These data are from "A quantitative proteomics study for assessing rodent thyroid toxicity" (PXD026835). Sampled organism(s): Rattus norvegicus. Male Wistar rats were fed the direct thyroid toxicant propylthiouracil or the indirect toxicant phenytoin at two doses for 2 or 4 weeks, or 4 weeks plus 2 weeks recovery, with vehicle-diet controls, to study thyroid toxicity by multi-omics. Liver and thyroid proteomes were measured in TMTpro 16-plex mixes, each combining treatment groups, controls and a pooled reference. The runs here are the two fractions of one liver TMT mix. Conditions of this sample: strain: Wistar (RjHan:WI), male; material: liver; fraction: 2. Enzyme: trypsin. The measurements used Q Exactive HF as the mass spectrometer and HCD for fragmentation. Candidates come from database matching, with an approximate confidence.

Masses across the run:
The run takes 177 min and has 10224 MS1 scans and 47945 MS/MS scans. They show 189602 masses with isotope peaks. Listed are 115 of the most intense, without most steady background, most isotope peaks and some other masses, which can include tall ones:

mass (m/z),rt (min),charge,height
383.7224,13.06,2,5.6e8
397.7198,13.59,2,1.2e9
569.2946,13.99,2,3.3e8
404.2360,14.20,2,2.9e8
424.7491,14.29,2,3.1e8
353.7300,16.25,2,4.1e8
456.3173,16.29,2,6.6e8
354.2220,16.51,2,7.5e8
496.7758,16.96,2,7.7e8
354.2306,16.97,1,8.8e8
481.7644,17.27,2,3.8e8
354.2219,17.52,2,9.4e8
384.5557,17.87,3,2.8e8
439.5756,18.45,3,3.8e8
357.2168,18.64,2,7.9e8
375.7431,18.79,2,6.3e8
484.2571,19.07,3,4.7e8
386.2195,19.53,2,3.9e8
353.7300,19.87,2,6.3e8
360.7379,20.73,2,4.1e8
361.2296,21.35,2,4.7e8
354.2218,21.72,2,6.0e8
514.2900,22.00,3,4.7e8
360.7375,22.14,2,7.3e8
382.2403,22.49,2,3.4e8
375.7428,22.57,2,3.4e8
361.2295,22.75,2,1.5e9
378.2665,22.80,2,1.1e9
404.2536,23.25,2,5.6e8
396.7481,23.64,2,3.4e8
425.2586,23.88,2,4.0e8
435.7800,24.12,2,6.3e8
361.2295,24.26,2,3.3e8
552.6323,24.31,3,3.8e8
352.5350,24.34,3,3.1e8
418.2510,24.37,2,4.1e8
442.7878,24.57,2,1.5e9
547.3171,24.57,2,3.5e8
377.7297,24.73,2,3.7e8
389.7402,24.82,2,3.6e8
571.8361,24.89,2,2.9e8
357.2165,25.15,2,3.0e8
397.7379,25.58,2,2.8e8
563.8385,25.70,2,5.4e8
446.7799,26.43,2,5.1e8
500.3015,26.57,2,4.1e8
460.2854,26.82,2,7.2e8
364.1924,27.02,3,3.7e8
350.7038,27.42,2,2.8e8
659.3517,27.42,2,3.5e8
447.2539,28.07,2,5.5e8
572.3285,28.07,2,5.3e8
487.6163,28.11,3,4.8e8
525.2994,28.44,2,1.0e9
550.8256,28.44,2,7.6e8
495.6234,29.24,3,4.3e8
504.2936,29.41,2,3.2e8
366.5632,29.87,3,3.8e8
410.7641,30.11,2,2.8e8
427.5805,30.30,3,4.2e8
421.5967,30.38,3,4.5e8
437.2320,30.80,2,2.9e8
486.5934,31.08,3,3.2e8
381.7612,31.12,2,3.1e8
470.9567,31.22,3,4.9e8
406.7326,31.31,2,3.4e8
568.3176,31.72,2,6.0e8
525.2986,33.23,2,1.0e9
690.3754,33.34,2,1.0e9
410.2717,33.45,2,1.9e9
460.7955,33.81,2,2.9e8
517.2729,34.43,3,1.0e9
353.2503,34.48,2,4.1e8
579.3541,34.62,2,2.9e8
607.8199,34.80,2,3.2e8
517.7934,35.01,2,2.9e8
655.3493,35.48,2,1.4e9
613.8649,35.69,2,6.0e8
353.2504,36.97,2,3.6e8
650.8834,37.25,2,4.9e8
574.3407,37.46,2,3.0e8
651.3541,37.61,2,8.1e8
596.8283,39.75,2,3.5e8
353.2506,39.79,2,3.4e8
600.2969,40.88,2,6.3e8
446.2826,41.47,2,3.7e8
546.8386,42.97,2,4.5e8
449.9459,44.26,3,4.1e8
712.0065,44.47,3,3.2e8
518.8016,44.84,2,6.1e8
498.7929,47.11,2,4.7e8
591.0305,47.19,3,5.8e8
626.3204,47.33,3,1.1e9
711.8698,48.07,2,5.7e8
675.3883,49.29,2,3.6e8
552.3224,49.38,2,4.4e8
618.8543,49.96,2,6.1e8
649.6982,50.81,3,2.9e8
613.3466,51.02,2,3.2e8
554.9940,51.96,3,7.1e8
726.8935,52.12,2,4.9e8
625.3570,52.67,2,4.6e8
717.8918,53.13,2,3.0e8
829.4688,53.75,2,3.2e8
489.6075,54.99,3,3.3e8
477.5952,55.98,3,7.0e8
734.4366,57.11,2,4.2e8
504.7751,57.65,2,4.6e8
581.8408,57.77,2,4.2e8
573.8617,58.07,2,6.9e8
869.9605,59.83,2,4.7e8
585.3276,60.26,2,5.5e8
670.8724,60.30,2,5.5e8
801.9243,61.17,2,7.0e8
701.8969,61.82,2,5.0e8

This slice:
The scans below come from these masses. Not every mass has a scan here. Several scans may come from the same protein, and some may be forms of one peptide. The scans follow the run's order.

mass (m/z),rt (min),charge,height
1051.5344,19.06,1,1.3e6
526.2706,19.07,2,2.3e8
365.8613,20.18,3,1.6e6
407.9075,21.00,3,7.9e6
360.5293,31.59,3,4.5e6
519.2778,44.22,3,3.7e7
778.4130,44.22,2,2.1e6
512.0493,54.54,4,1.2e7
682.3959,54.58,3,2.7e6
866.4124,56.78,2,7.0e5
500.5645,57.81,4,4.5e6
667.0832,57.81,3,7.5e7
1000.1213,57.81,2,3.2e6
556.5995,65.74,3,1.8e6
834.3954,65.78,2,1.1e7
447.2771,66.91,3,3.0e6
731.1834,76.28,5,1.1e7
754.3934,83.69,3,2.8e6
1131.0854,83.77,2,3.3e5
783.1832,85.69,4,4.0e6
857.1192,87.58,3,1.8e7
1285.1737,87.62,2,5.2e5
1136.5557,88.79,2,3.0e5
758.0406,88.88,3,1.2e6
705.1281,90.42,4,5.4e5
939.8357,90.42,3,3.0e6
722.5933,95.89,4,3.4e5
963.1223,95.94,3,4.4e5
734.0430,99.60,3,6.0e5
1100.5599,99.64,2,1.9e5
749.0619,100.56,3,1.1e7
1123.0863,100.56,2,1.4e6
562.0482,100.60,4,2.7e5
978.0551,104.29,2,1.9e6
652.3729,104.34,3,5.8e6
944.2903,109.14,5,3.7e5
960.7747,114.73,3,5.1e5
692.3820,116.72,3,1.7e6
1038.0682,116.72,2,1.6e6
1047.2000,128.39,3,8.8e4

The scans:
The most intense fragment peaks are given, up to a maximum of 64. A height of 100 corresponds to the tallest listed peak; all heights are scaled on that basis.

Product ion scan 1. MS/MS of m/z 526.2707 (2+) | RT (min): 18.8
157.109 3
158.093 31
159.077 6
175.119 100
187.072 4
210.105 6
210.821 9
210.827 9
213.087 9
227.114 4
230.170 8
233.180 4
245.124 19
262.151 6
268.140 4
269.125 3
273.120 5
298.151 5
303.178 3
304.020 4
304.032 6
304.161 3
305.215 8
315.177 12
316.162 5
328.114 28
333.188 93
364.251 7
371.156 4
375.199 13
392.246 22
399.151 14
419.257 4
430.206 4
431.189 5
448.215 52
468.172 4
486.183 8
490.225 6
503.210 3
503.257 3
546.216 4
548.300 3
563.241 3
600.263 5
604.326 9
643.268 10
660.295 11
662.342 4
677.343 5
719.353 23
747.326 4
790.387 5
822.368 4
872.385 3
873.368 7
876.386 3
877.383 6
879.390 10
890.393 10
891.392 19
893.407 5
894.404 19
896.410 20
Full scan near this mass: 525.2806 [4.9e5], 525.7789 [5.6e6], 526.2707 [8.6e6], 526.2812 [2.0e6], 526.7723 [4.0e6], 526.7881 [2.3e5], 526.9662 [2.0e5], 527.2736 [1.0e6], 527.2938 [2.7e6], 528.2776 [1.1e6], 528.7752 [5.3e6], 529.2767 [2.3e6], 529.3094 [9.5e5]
Fragment assignments: 157.109: y1-18, 158.093: y1-17, 159.077: AS internal, 175.119: y1, 187.072: DA internal, 213.087: PD internal, 245.124: y2-17, 262.151: y2, 273.120: y5-18^2, 305.215: intact tag, 315.177: y3-18, 316.162: y3-17, 328.114: PDD internal, 333.188: y3, 364.251: a1, 392.246: b1, 399.151: PDDA internal, 430.206: y4-18, 431.189: y4-17, 448.215: y4, 486.183: PDDAS internal, 546.216: y5-17, 563.241: y5, 604.326: b3, 643.268: y6-17, 660.295: y6, 719.353: b4, 790.387: b5
Rank 1: [TMTpro]-SPDDASR (very high, 99%)

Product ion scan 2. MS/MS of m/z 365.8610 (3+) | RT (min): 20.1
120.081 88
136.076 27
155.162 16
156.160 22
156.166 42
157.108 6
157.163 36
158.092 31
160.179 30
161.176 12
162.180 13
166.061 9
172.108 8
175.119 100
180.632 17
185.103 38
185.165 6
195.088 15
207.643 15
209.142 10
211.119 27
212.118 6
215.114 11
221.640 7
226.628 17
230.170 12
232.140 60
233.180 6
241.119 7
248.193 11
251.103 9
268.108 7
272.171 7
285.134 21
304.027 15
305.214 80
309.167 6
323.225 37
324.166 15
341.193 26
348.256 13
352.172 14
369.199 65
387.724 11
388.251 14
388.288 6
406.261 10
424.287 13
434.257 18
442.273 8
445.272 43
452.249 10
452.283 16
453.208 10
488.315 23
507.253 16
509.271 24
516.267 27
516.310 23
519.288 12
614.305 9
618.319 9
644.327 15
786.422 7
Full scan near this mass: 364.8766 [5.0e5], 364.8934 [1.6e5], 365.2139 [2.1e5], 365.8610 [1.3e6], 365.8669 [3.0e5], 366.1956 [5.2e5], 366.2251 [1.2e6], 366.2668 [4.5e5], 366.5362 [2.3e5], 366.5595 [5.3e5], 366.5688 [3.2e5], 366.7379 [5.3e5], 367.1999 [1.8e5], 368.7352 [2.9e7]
Fragment assignments: 120.081: F immonium, 157.108: y1-18, 158.092: y1-17, 175.119: y1, 185.103: y3^2, 215.114: y2-17, 232.140: y2, 305.214: intact tag, 352.172: y3-17, 369.199: y3, 445.272: b2-64, 452.249: b1, 509.271: b2, 516.267: y4, 516.310: b3-64, 644.327: y6
Rank 1: [TMTpro]-M[Oxidation]GAFHGR (very high, 99%)

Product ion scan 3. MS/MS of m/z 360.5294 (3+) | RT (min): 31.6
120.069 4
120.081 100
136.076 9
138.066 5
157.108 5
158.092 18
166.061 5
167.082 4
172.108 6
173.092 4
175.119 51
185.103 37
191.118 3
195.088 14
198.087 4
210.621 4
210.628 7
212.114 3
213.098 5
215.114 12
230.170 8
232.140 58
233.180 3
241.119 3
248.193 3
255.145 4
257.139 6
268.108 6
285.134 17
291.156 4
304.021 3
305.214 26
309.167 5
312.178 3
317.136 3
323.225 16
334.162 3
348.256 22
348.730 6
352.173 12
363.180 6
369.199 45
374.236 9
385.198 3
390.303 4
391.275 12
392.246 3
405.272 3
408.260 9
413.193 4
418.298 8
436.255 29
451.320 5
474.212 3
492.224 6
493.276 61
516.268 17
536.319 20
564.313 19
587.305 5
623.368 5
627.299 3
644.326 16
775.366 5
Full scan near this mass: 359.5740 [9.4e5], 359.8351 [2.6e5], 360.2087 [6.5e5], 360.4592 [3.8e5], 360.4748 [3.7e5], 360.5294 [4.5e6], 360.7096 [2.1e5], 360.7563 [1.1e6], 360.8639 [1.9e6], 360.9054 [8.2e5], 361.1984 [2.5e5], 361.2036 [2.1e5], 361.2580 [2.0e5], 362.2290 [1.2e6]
Compared with scan 2, this peptide measures about 15.99 Da lighter. The peaks in common include that scan's y1, y2, y3, y3^2, y4 and y6. Moved by the same mass: scan 2's b1 to 436.255, b2 to 493.276.
Fragment assignments: 120.081: F immonium, 157.108: y1-18, 158.092: y1-17, 175.119: y1, 185.103: y3^2, 195.088: HG internal, 215.114: y2-17, 232.140: y2, 257.139: FH-28 internal, 285.134: FH internal, 305.214: intact tag, 352.173: y3-17, 369.199: y3, 408.260: a1, 413.193: GAFH internal, 436.255: b1, 493.276: b2, 516.268: y4, 536.319: a3, 564.313: b3, 587.305: y5, 627.299: y6-17, 644.326: y6
Rank 1: [TMTpro]-MGAFHGR (very high, 99%)

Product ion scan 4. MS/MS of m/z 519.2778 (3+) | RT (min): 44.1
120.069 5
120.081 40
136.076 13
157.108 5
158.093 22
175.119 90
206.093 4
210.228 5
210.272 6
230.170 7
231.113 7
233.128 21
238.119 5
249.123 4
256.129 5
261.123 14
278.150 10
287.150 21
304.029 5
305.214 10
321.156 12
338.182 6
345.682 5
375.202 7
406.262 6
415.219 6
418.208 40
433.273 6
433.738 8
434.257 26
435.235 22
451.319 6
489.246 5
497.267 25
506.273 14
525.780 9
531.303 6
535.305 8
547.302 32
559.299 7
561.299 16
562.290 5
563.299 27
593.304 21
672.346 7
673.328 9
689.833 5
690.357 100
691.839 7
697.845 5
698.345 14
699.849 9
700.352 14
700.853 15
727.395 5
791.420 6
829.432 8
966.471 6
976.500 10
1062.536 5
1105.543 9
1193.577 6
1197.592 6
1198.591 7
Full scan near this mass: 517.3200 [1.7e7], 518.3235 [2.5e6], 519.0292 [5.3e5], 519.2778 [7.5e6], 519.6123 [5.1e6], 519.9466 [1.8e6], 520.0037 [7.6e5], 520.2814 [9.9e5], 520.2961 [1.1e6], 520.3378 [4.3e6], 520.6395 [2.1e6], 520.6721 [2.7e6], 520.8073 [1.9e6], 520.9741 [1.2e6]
Fragment assignments: 120.081: F immonium, 136.076: Y immonium, 157.108: y1-18, 158.093: y1-17, 175.119: y1, 233.128: PY-28 internal, 238.119: PSA-18 internal, 256.129: PSA internal, 261.123: PY internal, 305.214: intact tag, 321.156: y2-17, 338.182: y2, 345.682: y6^2, 406.262: a1, 415.219: y7-17^2, 418.208: y3-17, 433.738: b4^2, 434.257: b1, 435.235: y3, 489.246: y4-17, 497.267: y8^2, 506.273: y4, 525.780: b6^2, 535.305: a2, 561.299: b7^2, 563.299: b2, 593.304: y5, 672.346: y6-18, 673.328: y6-17, 690.357: y6, 829.432: y7-17, 976.500: y8-17, 1105.543: y9-17
Rank 1: [TMTpro]-EEFRPSAPYR (very high, 99%)

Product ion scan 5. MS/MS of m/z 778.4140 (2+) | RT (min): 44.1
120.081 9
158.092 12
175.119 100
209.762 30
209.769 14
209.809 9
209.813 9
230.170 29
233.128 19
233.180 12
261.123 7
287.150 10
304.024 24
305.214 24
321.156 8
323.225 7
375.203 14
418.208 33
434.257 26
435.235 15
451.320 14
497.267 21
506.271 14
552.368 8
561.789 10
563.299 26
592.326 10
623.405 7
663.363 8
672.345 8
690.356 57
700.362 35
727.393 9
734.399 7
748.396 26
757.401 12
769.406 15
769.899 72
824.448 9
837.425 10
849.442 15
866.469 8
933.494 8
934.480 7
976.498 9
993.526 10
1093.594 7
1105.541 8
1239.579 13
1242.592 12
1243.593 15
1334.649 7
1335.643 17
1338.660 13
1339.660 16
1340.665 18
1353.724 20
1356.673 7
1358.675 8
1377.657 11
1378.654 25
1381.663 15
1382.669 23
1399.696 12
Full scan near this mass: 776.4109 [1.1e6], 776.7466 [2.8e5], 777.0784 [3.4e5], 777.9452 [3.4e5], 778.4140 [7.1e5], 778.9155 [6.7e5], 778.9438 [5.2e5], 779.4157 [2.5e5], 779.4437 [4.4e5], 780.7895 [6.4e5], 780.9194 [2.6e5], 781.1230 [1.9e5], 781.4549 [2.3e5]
Same neutral mass as scan 4, in a different charge state and at about the same time. The peaks in common include that scan's b1, b2, y1, y3, y4, y6 and y8^2.
Fragment assignments: 120.081: F immonium, 158.092: y1-17, 175.119: y1, 233.128: PY-28 internal, 261.123: PY internal, 305.214: intact tag, 321.156: y2-17, 418.208: y3-17, 434.257: b1, 435.235: y3, 497.267: y8^2, 506.271: y4, 561.789: y9^2, 563.299: b2, 672.345: y6-18, 690.356: y6, 769.406: precursor-18^2, 769.899: precursor-17^2, 849.442: b4-17, 866.469: b4, 976.498: y8-17, 993.526: y8, 1105.541: y9-17
Rank 1: [TMTpro]-EEFRPSAPYR (very high, 99%)
Probably mixed in: [TMTpro]-SAEAAAEATK[TMTpro]/2 at m/z 778.94, with 451.320: y1, 552.368: y2, 592.326: b3, 623.405: y3, 663.363: b4, 734.399: b5, 934.480: b7

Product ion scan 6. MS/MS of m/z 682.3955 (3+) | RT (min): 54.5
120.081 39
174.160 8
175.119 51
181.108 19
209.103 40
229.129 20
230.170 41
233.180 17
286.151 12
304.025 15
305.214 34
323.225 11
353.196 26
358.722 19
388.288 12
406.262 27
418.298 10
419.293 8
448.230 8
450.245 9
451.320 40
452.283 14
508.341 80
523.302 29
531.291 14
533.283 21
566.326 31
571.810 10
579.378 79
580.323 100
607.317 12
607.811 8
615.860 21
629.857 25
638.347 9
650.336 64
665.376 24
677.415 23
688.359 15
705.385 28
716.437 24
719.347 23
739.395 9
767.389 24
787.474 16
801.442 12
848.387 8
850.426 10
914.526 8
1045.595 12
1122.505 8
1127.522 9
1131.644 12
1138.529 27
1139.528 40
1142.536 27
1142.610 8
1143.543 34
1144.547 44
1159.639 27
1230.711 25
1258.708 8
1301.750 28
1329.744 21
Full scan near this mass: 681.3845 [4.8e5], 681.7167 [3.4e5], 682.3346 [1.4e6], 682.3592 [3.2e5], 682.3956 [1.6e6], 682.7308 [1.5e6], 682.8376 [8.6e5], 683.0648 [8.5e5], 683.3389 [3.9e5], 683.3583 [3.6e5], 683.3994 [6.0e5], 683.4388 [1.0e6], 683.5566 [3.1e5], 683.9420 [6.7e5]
Fragment assignments: 305.214: intact tag, 353.196: b3^2, 358.722: y4^2, 451.320: y1, 508.341: y2, 523.302: b6^2, 571.810: b7-17^2, 579.378: y3, 580.323: b7^2, 629.857: b8^2, 665.376: b9^2, 688.359: b3-17, 705.385: b3, 716.437: y4, 787.474: y5, 801.442: b4-17, 914.526: b5-17, 1045.595: b6, 1131.644: a7, 1142.610: b7-17, 1159.639: b7, 1230.711: a8, 1258.708: b8, 1301.750: a9, 1329.744: b9
Rank 1: [TMTpro]-REDLLNNVAHAGK[TMTpro] (very high, 99%)

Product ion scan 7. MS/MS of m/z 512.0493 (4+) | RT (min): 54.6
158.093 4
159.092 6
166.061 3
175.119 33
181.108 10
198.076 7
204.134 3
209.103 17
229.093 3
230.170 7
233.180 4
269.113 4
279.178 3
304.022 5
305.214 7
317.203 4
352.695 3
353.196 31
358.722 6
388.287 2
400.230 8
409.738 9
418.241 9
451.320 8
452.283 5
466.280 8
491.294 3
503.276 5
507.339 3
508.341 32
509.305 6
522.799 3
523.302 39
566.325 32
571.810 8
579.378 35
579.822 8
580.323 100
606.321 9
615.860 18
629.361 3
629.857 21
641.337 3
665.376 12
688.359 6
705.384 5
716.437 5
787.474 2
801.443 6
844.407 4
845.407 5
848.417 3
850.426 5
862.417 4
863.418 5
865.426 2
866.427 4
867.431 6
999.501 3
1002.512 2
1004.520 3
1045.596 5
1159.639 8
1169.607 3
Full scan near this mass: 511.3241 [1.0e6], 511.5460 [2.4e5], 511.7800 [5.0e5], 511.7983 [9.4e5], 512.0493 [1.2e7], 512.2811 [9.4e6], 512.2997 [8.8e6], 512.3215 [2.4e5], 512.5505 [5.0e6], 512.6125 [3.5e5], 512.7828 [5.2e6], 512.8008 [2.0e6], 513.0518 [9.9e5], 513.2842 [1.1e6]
Same neutral mass as scan 6, at another charge and at about the same time. Recurring here: scan 6's b8^2, b9^2, y1, y2, y3, y4, y4^2 and y5.
Fragment assignments: 181.108: AH-28 internal, 209.103: AH internal, 229.093: NN internal, 305.214: intact tag, 353.196: b3^2, 358.722: y4^2, 409.738: b4^2, 451.320: y1, 466.280: b5^2, 508.341: y2, 523.302: b6^2, 571.810: b7-17^2, 579.378: y3, 580.323: b7^2, 629.857: b8^2, 665.376: b9^2, 688.359: b3-17, 705.384: b3, 716.437: y4, 787.474: y5, 801.443: b4-17, 1045.596: b6, 1159.639: b7
Rank 1: [TMTpro]-REDLLNNVAHAGK[TMTpro] (very high, 99%)

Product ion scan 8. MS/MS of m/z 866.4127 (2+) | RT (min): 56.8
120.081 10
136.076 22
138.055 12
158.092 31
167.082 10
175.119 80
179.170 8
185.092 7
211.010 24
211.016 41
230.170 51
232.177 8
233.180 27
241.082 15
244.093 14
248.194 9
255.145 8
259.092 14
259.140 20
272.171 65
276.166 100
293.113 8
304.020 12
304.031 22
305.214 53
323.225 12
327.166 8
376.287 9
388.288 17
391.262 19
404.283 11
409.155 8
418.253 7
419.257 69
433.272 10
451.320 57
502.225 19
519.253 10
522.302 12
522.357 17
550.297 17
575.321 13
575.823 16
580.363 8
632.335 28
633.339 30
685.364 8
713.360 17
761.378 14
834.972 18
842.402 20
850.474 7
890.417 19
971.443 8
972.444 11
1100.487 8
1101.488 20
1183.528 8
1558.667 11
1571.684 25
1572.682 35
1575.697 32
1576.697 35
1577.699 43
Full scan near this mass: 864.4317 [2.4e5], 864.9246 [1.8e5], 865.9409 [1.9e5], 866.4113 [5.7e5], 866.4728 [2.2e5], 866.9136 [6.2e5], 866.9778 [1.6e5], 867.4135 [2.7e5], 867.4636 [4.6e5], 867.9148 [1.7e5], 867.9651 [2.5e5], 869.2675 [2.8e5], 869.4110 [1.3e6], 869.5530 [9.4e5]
Fragment assignments: 136.076: Y immonium, 158.092: y1-17, 175.119: y1, 259.140: y2-17, 276.166: y2, 305.214: intact tag, 391.262: a1, 419.257: b1, 502.225: y4-17, 519.253: y4, 522.302: a2, 550.297: b2, 632.335: y5, 685.364: a3, 713.360: b3, 761.378: y6, 842.402: b4, 890.417: y7, 971.443: b5, 1100.487: b6
Rank 1: [TMTpro]-NMYEEEINETR (very high, 99%)

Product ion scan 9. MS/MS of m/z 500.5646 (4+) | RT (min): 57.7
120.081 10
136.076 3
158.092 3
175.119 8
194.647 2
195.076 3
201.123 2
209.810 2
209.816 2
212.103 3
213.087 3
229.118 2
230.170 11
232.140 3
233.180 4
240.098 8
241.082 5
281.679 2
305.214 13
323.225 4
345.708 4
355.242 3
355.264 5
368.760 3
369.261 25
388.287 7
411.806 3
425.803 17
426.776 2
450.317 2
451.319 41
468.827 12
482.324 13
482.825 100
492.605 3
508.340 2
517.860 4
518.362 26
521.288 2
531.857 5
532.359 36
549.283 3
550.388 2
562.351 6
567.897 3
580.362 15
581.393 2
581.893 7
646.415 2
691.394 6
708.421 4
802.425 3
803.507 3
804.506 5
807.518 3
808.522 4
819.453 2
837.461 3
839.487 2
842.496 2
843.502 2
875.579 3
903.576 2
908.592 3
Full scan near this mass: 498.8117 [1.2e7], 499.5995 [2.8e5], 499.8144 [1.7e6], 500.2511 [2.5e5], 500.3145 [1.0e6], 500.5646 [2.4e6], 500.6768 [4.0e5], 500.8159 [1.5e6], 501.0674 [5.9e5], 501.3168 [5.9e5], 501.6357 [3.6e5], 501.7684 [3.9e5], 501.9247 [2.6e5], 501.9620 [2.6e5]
Fragment assignments: 201.123: VE-28 internal, 229.118: VE internal, 281.679: y2-18^2, 305.214: intact tag, 345.708: y3-18^2, 369.261: b1^2, 425.803: b2^2, 451.319: y1, 482.825: b3^2, 532.359: b4^2, 562.351: y2-18, 580.362: y2, 581.893: b5^2, 646.415: b6^2, 691.394: y3-17, 708.421: y3, 819.453: y4-18, 837.461: y4
Rank 1: [TMTpro]-K[TMTpro]LNVVEQEK[TMTpro] (very high, 99%)

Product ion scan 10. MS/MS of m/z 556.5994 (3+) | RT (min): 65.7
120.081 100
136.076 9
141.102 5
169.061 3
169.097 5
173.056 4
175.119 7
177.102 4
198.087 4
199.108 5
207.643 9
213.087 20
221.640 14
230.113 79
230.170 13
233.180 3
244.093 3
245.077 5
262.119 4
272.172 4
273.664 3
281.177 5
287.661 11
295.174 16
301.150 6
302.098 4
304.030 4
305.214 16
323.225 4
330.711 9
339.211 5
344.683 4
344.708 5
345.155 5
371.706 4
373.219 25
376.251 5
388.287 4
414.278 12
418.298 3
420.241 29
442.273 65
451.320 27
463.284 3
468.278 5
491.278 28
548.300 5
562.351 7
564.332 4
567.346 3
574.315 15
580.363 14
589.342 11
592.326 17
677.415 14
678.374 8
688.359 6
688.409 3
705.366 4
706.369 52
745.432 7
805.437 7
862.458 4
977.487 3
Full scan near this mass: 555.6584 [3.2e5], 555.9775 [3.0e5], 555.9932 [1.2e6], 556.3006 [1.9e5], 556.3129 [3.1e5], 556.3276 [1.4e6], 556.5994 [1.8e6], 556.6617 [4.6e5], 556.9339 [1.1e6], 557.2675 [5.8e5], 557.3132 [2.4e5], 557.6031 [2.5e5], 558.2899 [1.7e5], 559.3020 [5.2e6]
Fragment assignments: 120.081: F immonium, 141.102: AP-28 internal, 169.097: AP internal, 173.056: GD internal, 213.087: y2-17, 230.113: y2, 244.093: EGG internal, 245.077: DE internal, 262.119: GGF internal, 301.150: y3, 302.098: GDE internal, 305.214: intact tag, 420.241: b1, 463.284: a2, 491.278: b2, 564.332: a3, 574.315: b3-18, 592.326: b3, 678.374: a4, 688.359: b4-18, 706.369: b4, 805.437: b5, 862.458: b6, 977.487: b7
Rank 1: [TMTpro]-DATNVGDEGGFAPN (very high, 99%)

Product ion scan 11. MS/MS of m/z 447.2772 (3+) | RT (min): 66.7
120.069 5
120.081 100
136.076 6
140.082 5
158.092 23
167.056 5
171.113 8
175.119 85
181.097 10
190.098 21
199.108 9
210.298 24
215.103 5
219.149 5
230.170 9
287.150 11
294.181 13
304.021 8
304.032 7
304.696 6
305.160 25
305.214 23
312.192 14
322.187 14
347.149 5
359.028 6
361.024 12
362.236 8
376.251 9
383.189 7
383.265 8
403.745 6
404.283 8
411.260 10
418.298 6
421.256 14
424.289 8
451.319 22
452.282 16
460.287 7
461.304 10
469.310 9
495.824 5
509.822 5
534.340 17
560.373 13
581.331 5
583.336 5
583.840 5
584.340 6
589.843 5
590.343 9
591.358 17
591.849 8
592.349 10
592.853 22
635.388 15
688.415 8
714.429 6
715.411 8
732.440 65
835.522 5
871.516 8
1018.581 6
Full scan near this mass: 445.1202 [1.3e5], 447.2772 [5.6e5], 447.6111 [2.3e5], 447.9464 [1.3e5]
Fragment assignments: 120.081: F immonium, 158.092: y1-17, 171.113: PT-28 internal, 175.119: y1, 181.097: PT-18 internal, 199.108: PT internal, 294.181: PTL-18 internal, 304.696: b2^2, 305.160: y2-17, 305.214: intact tag, 312.192: PTL internal, 322.187: y2, 403.745: b4^2, 411.260: PTLV internal, 421.256: y3, 424.289: a1, 452.282: b1, 460.287: b5^2, 509.822: b6^2, 534.340: y4, 591.358: b2-17, 635.388: y5, 688.415: b3-17, 714.429: y6-18, 715.411: y6-17, 732.440: y6, 871.516: y7-17
Rank 1: [TMTpro]-FRPTLVFR (very high, 99%)

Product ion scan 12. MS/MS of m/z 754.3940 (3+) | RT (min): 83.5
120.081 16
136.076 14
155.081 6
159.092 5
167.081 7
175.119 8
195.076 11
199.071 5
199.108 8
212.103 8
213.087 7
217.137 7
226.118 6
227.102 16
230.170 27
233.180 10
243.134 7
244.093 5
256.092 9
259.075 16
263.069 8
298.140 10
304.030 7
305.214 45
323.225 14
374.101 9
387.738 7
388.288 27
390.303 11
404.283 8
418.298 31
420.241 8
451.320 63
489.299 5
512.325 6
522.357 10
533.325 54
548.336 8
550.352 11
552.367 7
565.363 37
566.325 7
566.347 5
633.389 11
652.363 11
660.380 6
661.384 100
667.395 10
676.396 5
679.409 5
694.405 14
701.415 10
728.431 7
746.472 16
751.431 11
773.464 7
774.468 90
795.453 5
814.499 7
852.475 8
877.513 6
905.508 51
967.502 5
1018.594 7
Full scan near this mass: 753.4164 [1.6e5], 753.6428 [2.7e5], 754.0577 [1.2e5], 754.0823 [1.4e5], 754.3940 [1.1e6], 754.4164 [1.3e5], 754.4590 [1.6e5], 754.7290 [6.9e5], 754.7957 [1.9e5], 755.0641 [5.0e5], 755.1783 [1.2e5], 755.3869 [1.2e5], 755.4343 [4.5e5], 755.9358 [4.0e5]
Fragment assignments: 243.134: IE internal, 244.093: DQ internal, 263.069: M[Oxidation]D internal, 305.214: intact tag, 390.303: a1, 418.298: b1, 451.320: y1, 533.325: b2, 548.336: y2-17, 565.363: y2, 633.389: a3, 661.384: b3, 676.396: y3-18, 694.405: y3, 746.472: a4, 774.468: b4, 795.453: y4, 852.475: y5, 877.513: a5, 905.508: b5, 967.502: y6, 1018.594: b6
Rank 1: [TMTpro]-IDQLMIEM[Oxidation]DGTENK[TMTpro] (very high, 99%)

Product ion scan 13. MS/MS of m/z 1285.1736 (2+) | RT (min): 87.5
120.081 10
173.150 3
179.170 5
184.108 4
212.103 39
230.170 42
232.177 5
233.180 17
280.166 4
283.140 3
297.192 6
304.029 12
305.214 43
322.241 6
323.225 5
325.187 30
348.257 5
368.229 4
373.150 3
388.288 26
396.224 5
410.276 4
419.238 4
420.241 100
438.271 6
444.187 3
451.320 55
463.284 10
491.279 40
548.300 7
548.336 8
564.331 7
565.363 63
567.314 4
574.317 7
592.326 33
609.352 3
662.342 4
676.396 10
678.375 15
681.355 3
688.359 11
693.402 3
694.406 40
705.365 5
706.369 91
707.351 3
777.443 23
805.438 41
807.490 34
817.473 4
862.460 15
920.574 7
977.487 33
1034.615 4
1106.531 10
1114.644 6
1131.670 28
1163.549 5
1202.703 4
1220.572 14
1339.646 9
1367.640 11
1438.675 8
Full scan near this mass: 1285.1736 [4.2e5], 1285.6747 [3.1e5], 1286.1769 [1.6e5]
Relative to scan 10, the neutral mass is about 901.56 Da heavier. Recurring here: that scan's b1, b2, b3, b4, b5, b6 and b7. Moved by the same mass: scan 10's y2 to 1131.670 (y7 here), y3 to 1202.703 (y8 here).
Fragment assignments: 120.081: F immonium, 184.108: PN-28 internal, 212.103: PN internal, 283.140: APN internal, 305.214: intact tag, 325.187: PNI internal, 396.224: APNI internal, 420.241: b1, 438.271: PNIL internal, 451.320: y1, 463.284: a2, 491.279: b2, 548.336: y2-17, 564.331: a3, 565.363: y2, 567.314: PNILE internal, 574.317: b3-18, 592.326: b3, 676.396: y3-18, 678.375: a4, 681.355: PNILEN internal, 688.359: b4-18, 694.406: y3, 706.369: b4, 777.443: a5, 805.438: b5, 807.490: y4, 862.460: b6, 920.574: y5, 977.487: b7, 1034.615: y6, 1106.531: b8, 1114.644: y7-17, 1131.670: y7, 1163.549: b9, 1202.703: y8, 1220.572: b10, 1339.646: a11, 1367.640: b11, 1438.675: b12
Rank 1: [TMTpro]-DATNVGDEGGFAPNILENK[TMTpro] (very high, 99%)

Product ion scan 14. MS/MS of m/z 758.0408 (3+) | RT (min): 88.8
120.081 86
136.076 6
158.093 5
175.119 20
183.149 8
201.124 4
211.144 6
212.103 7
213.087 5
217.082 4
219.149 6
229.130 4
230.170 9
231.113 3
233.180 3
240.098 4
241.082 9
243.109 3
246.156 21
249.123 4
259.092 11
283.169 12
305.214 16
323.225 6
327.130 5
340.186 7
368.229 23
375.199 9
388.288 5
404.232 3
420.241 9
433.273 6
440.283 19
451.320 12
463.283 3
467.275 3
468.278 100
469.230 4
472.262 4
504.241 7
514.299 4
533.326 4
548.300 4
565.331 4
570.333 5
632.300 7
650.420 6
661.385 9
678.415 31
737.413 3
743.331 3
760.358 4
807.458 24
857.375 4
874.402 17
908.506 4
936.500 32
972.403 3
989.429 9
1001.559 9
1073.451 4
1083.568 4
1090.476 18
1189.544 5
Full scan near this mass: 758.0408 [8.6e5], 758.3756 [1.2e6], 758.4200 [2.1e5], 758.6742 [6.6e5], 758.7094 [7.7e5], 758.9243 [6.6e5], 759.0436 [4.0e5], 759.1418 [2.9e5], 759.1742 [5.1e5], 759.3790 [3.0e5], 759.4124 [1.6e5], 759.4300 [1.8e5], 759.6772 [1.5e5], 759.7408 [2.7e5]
Fragment assignments: 120.081: F immonium, 136.076: Y immonium, 158.093: y1-17, 175.119: y1, 183.149: PL-28 internal, 201.124: VT internal, 211.144: PL internal, 217.082: TD internal, 229.130: y2-17, 241.082: EE-18 internal, 243.109: NQ internal, 246.156: y2, 259.092: EE internal, 305.214: intact tag, 340.186: PLE internal, 375.199: y3, 440.283: a1, 468.278: b1, 469.230: PLEE internal, 504.241: y4, 565.331: b2, 632.300: y5, 650.420: a3, 678.415: b3, 743.331: y6-17, 760.358: y6, 807.458: b4, 857.375: y7-17, 874.402: y7, 908.506: a5, 936.500: b5, 972.403: y8-17, 989.429: y8, 1073.451: y9-17, 1083.568: b6, 1090.476: y9, 1189.544: y10
Rank 1: [TMTpro]-YPLEEFVTDNQQEEAR (very high, 99%)

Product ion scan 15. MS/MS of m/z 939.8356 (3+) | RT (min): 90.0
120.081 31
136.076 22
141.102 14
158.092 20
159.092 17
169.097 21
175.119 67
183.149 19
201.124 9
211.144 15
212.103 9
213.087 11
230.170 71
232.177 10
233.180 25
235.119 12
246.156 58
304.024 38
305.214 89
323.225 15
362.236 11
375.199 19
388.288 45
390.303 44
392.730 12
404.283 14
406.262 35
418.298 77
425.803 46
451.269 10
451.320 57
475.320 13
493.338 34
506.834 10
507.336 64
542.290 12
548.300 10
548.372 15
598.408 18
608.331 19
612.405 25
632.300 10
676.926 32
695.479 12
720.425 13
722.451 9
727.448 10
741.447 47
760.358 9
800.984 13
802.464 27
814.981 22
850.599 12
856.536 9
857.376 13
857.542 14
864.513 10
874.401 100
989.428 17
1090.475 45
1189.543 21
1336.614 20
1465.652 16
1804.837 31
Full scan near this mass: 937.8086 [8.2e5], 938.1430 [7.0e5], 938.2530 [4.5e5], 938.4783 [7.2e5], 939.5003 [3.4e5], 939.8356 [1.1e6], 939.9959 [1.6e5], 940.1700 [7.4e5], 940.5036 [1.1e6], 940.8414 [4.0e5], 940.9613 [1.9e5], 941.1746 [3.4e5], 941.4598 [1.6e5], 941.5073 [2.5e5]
Compared with scan 14, this peptide measures about 545.38 Da heavier. Recurring here: that scan's y2, y3, y5, y6, y7, y8, y9 and y10.
Fragment assignments: 120.081: F immonium, 136.076: Y immonium, 158.092: y1-17, 175.119: y1, 183.149: PL-28 internal, 201.124: VT internal, 211.144: PL internal, 246.156: y2, 305.214: intact tag, 375.199: y3, 390.303: a1, 418.298: b1, 425.803: b2^2, 507.336: b3^2, 612.405: b5^2, 632.300: y5, 676.926: b6^2, 741.447: b7^2, 760.358: y6, 814.981: b8^2, 850.599: b2, 857.376: y7-17, 864.513: b9^2, 874.401: y7, 989.428: y8, 1090.475: y9, 1189.543: y10, 1336.614: y11, 1465.652: y12, 1804.837: y15
Rank 1: [TMTpro]-LK[TMTpro]YPLEEFVTDNQQEEAR (very high, 99%)

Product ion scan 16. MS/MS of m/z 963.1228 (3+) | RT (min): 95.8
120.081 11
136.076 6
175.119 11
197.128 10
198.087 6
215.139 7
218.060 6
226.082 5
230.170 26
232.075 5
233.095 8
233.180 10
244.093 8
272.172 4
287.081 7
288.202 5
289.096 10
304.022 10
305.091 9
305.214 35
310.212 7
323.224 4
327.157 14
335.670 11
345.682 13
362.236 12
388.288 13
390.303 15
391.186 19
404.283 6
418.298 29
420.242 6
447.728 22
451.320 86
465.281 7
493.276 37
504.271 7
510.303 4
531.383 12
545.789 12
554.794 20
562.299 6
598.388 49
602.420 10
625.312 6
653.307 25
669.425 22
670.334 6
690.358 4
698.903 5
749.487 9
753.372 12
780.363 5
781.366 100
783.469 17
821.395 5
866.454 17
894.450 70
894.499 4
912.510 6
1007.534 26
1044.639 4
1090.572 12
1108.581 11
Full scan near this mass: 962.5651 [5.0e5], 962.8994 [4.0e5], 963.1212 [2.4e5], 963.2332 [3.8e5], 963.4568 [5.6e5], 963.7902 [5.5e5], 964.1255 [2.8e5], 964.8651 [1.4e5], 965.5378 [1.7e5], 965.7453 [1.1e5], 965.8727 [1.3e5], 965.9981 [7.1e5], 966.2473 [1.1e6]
Fragment assignments: 120.081: F immonium, 197.128: IT-18 internal, 215.139: IT internal, 218.060: C[Carbamidomethyl]G internal, 226.082: NE-18 internal, 232.075: AC[Carbamidomethyl] internal, 233.095: TM internal, 244.093: NE internal, 287.081: C[Carbamidomethyl]GS-18 internal, 289.096: C[Carbamidomethyl]Q internal, 305.091: C[Carbamidomethyl]GS internal, 305.214: intact tag, 362.236: b1, 451.320: y1, 465.281: a2, 493.276: b2, 598.388: y2, 625.312: a3, 653.307: b3, 669.425: y3, 753.372: a4, 781.366: b4, 783.469: y4, 866.454: a5, 894.450: b5, 894.499: y5-18, 912.510: y5, 1007.534: b6, 1090.572: b7-18, 1108.581: b7
Rank 1: [TMTpro]-GMC[Carbamidomethyl]QLITMAC[Carbamidomethyl]GSC[Carbamidomethyl]SNENAFK[TMTpro] (very high, 99%)

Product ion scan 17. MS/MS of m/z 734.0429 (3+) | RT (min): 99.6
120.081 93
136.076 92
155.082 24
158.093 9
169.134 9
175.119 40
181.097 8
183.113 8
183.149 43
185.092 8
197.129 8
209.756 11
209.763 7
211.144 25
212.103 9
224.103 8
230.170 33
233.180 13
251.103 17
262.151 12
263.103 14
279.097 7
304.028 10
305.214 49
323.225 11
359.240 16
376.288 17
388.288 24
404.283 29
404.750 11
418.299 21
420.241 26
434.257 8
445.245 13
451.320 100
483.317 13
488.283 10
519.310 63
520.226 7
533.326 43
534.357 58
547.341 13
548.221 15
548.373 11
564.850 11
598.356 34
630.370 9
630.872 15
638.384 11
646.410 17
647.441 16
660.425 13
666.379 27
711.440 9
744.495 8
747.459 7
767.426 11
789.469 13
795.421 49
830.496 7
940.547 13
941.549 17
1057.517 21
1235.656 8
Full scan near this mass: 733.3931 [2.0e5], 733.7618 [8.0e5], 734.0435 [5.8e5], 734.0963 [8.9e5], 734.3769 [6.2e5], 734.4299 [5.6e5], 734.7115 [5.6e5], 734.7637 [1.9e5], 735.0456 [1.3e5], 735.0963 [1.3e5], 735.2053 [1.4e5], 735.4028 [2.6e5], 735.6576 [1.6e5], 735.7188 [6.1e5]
Fragment assignments: 120.081: F immonium, 136.076: Y immonium, 155.082: GP internal, 183.149: PL-28 internal, 211.144: PL internal, 251.103: DY-28 internal, 263.103: DF internal, 279.097: DY internal, 305.214: intact tag, 376.288: a1, 404.283: b1, 404.750: y4^2, 451.320: y1, 519.310: b2, 534.357: y2-64, 598.356: y2, 638.384: a3, 647.441: y3-64, 666.379: b3, 711.440: y3, 744.495: y4-64, 767.426: a4, 795.421: b4, 1057.517: b6
Rank 1: [TMTpro]-VDFEFDYDGPLM[Oxidation]K[TMTpro] (very high, 99%)

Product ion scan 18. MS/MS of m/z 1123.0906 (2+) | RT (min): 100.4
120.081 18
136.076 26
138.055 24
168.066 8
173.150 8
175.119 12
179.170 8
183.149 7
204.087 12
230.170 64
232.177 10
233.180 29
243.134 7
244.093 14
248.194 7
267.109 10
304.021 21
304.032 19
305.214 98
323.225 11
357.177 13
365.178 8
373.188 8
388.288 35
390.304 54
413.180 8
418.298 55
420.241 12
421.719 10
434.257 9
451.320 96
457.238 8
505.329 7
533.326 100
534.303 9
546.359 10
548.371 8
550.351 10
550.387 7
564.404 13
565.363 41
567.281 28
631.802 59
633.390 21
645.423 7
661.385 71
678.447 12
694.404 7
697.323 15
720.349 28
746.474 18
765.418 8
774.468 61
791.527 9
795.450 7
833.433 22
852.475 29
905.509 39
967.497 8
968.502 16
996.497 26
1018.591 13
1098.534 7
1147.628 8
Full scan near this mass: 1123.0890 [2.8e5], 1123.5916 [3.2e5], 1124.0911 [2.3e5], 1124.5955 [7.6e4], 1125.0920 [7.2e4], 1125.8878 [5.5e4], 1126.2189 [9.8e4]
Relative to scan 12, the neutral mass is about 15.99 Da lighter. Recurring here: scan 12's b5, b6, y1, y2, y3, y4, y5 and y6.
Fragment assignments: 243.134: IE internal, 244.093: DQ internal, 305.214: intact tag, 357.177: DQL internal, 373.188: QLM internal, 390.304: a1, 418.298: b1, 451.320: y1, 505.329: a2, 533.326: b2, 565.363: y2, 633.390: a3, 661.385: b3, 694.404: y3, 746.474: a4, 774.468: b4, 795.450: y4, 852.475: y5, 905.509: b5, 967.497: y6, 1018.591: b6, 1098.534: y7, 1147.628: b7
Rank 1: [TMTpro]-IDQLMIEMDGTENK[TMTpro] (very high, 99%)

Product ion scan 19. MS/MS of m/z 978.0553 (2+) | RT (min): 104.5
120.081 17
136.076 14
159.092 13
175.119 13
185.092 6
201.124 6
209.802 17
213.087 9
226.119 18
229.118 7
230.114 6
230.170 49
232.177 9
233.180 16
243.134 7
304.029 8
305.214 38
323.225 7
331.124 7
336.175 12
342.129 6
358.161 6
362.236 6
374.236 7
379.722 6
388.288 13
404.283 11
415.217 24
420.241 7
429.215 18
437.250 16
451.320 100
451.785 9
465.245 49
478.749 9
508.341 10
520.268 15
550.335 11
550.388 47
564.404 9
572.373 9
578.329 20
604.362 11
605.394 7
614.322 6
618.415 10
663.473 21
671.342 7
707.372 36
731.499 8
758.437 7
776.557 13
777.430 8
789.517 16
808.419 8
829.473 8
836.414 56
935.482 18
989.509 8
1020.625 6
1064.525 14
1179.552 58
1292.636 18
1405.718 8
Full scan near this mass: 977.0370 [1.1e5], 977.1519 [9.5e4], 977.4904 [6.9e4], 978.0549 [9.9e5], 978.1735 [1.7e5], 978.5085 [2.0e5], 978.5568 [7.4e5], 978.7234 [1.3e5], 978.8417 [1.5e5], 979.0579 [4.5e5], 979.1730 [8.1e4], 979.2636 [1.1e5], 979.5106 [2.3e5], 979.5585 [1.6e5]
Fragment assignments: 201.124: EV-28 internal, 229.118: EV internal, 243.134: LE internal, 305.214: intact tag, 358.161: EEV internal, 437.250: a1, 451.320: y1, 465.245: b1, 550.335: a2, 550.388: y2, 578.329: b2, 663.473: y3, 707.372: b3, 776.557: y4, 808.419: a4, 836.414: b4, 935.482: b5, 1020.625: y6, 1064.525: b6, 1179.552: b7, 1292.636: b8, 1405.718: b9
Rank 1: [TMTpro]-C[Carbamidomethyl]LEEVEDLIVK[TMTpro] (very high, 99%)

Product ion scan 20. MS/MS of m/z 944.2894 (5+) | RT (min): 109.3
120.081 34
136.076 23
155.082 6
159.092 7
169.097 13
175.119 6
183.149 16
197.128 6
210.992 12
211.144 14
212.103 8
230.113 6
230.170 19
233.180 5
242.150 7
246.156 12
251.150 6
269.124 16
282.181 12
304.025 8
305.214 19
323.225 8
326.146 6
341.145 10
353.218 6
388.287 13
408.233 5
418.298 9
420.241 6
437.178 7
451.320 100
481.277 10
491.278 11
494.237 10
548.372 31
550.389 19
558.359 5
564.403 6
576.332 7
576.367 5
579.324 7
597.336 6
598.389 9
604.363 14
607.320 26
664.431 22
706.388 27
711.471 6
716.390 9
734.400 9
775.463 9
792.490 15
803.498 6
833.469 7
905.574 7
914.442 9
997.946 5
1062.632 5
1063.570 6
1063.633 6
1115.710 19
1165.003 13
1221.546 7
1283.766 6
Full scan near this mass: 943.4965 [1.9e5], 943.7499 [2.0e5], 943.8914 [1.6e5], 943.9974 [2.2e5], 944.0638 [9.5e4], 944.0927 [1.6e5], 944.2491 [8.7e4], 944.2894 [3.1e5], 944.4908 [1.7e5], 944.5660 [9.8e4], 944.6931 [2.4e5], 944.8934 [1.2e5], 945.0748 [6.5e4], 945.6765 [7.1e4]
Fragment assignments: no ion series assigned
Rank 1: no peptide assigned

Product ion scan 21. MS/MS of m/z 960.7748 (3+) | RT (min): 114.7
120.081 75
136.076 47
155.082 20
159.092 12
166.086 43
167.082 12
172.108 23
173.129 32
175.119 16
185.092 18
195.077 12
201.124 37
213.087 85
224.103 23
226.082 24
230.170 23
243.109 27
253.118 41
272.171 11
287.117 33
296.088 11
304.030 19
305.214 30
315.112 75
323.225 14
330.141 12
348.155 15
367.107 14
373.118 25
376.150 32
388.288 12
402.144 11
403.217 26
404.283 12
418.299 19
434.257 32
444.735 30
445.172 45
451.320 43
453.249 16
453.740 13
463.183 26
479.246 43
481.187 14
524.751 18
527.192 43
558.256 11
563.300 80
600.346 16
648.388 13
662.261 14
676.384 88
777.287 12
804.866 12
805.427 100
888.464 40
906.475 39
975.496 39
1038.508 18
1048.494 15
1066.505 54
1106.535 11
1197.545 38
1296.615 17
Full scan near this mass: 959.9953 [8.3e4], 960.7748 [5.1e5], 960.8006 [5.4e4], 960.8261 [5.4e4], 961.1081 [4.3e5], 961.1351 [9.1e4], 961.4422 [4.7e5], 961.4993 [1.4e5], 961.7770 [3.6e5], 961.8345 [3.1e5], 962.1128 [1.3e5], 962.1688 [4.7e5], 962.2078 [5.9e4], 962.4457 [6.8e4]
Fragment assignments: 120.081: F immonium, 136.076: Y immonium, 166.086: y1, 253.118: y2, 305.214: intact tag, 315.112: PGC[Carbamidomethyl] internal, 330.141: NQS internal, 373.118: C[Carbamidomethyl]PD internal, 376.150: PDY internal, 402.144: SPGC[Carbamidomethyl] internal, 434.257: b1, 463.183: PDYS internal, 527.192: PGC[Carbamidomethyl]PD internal, 563.300: b2, 648.388: a3, 676.384: b3, 805.427: b4, 888.464: b5-18, 906.475: b5, 1038.508: a6, 1048.494: b6-18, 1066.505: b6, 1197.545: b7, 1296.615: b8
Rank 1: [TMTpro]-EELETC[Carbamidomethyl]MVNQSPGC[Carbamidomethyl]PDYSILSF (high, 90%)

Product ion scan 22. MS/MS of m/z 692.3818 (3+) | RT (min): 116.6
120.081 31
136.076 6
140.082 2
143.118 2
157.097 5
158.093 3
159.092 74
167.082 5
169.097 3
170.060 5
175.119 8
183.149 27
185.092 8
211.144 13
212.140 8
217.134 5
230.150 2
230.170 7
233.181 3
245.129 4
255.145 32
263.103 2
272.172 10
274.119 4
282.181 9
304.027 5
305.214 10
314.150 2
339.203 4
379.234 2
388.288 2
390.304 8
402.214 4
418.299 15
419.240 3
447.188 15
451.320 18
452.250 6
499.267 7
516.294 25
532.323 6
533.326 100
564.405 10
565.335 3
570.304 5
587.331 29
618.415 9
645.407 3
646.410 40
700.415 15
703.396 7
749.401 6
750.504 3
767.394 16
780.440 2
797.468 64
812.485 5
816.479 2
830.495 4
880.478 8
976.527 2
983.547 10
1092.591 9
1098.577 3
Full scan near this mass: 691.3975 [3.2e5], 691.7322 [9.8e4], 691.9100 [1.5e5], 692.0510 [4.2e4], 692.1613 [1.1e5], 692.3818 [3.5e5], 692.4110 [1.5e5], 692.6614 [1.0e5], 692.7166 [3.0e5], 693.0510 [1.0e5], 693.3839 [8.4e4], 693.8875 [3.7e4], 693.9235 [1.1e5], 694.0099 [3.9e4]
Fragment assignments: 120.081: F immonium, 157.097: PS-28 internal, 158.093: y1-17, 159.092: W immonium, 167.082: PS-18 internal, 169.097: AP internal, 175.119: y1, 183.149: IP-28 internal, 185.092: PS internal, 211.144: IP internal, 217.134: PF-28 internal, 245.129: PF internal, 255.145: y2-17, 263.103: FD internal, 272.172: y2, 282.181: PIA internal, 305.214: intact tag, 379.234: PIAP internal, 390.304: a1, 402.214: y3-17, 418.299: b1, 419.240: y3, 447.188: PSFD internal, 499.267: y4-17, 516.294: y4, 533.326: b2, 570.304: y5-17, 587.331: y5, 618.415: a3, 646.410: b3, 700.415: y6, 780.440: y7-17, 797.468: y7, 812.485: b5-18, 830.495: b5, 983.547: y8, 1092.591: b7, 1098.577: y9
Rank 1: [TMTpro]-IDIPSFDWPIAPFPR (very high, 99%)

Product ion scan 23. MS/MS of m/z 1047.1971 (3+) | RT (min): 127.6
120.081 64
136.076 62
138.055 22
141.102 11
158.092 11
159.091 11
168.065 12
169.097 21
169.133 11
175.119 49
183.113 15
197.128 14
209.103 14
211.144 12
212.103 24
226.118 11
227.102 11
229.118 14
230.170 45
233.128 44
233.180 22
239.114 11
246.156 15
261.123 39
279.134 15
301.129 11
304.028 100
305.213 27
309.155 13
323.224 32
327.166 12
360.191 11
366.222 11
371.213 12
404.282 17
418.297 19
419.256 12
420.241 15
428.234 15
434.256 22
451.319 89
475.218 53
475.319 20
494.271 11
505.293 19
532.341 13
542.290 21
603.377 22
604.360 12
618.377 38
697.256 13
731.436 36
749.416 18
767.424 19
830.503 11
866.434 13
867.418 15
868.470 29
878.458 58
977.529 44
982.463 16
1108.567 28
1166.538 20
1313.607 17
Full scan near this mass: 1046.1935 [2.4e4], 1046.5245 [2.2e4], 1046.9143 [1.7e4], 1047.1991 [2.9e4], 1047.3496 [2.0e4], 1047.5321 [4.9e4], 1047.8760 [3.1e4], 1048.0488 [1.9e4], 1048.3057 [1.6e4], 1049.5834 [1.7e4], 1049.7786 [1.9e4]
Fragment assignments: no ion series assigned
Rank 1: no confident match

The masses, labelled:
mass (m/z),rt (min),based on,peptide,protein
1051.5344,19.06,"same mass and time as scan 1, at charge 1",[TMTpro]-SPDDASR,Eno1
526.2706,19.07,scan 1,[TMTpro]-SPDDASR,Eno1
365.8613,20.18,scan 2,[TMTpro]-M[Oxidation]GAFHGR,Abat
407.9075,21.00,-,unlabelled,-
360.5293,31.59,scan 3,[TMTpro]-MGAFHGR,Abat
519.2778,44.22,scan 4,[TMTpro]-EEFRPSAPYR,Abat
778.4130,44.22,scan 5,[TMTpro]-EEFRPSAPYR,Abat
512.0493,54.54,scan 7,[TMTpro]-REDLLNNVAHAGK[TMTpro],Abat
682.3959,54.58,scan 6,[TMTpro]-REDLLNNVAHAGK[TMTpro],Abat
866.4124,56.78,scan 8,[TMTpro]-NMYEEEINETR,Lmnb1
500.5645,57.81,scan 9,[TMTpro]-K[TMTpro]LNVVEQEK[TMTpro],Eno1
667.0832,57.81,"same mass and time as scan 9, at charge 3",[TMTpro]-K[TMTpro]LNVVEQEK[TMTpro],Eno1
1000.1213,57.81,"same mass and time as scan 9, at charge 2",[TMTpro]-K[TMTpro]LNVVEQEK[TMTpro],Eno1
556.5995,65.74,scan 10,[TMTpro]-DATNVGDEGGFAPN,Eno1 (or a close relative)
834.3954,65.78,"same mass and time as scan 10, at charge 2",[TMTpro]-DATNVGDEGGFAPN,Eno1 (or a close relative)
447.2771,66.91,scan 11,[TMTpro]-FRPTLVFR,Abat
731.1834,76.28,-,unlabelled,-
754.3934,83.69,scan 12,[TMTpro]-IDQLMIEM[Oxidation]DGTENK[TMTpro],Eno1
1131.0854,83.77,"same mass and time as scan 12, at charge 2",[TMTpro]-IDQLMIEM[Oxidation]DGTENK[TMTpro],Eno1
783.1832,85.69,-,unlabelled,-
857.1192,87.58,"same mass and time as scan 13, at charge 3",[TMTpro]-DATNVGDEGGFAPNILENK[TMTpro],Eno1
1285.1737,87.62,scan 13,[TMTpro]-DATNVGDEGGFAPNILENK[TMTpro],Eno1
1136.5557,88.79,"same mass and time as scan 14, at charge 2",[TMTpro]-YPLEEFVTDNQQEEAR,Abat
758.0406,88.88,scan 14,[TMTpro]-YPLEEFVTDNQQEEAR,Abat
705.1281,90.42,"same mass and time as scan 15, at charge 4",[TMTpro]-LK[TMTpro]YPLEEFVTDNQQEEAR,Abat
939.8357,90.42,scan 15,[TMTpro]-LK[TMTpro]YPLEEFVTDNQQEEAR,Abat
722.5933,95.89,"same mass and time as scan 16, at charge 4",[TMTpro]-GMC[Carbamidomethyl]QLITMAC[Carbamidomethyl]GSC[Carbamidomethyl]SNENAFK[TMTpro],Abat
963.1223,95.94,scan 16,[TMTpro]-GMC[Carbamidomethyl]QLITMAC[Carbamidomethyl]GSC[Carbamidomethyl]SNENAFK[TMTpro],Abat
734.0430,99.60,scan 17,[TMTpro]-VDFEFDYDGPLM[Oxidation]K[TMTpro],Abat
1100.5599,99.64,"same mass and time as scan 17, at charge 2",[TMTpro]-VDFEFDYDGPLM[Oxidation]K[TMTpro],Abat
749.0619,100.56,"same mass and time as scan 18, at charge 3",[TMTpro]-IDQLMIEMDGTENK[TMTpro],Eno1
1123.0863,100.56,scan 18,[TMTpro]-IDQLMIEMDGTENK[TMTpro],Eno1
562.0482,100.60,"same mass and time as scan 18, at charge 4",[TMTpro]-IDQLMIEMDGTENK[TMTpro],Eno1
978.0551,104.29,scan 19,[TMTpro]-C[Carbamidomethyl]LEEVEDLIVK[TMTpro],Abat
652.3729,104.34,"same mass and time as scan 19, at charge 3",[TMTpro]-C[Carbamidomethyl]LEEVEDLIVK[TMTpro],Abat
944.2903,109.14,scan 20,unlabelled,-
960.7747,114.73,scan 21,[TMTpro]-EELETC[Carbamidomethyl]MVNQSPGC[Carbamidomethyl]PDYSILSF,Abat
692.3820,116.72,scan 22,[TMTpro]-IDIPSFDWPIAPFPR,Abat
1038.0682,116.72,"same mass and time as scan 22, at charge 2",[TMTpro]-IDIPSFDWPIAPFPR,Abat
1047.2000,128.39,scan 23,unlabelled,-

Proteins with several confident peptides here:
- Scans 1, 9, 10, 12, 13 and 18: 5 peptides of Alpha-enolase (Eno1, P04764). These scans cover residues 81-103, 203-221 and 263-269 of its 434 residues. 1 of the peptides could also come from a close relative.
- Scans 2, 3, 4, 5, 6, 7, 11, 14, 15, 16, 17, 19, 21 and 22: 11 peptides of 4-aminobutyrate aminotransferase, mitochondrial (Abat, P50554). These scans cover residues 35-47, 154-173, 192-220, 236-279, 368-377, 401-413 and 474-481 of its 500 residues.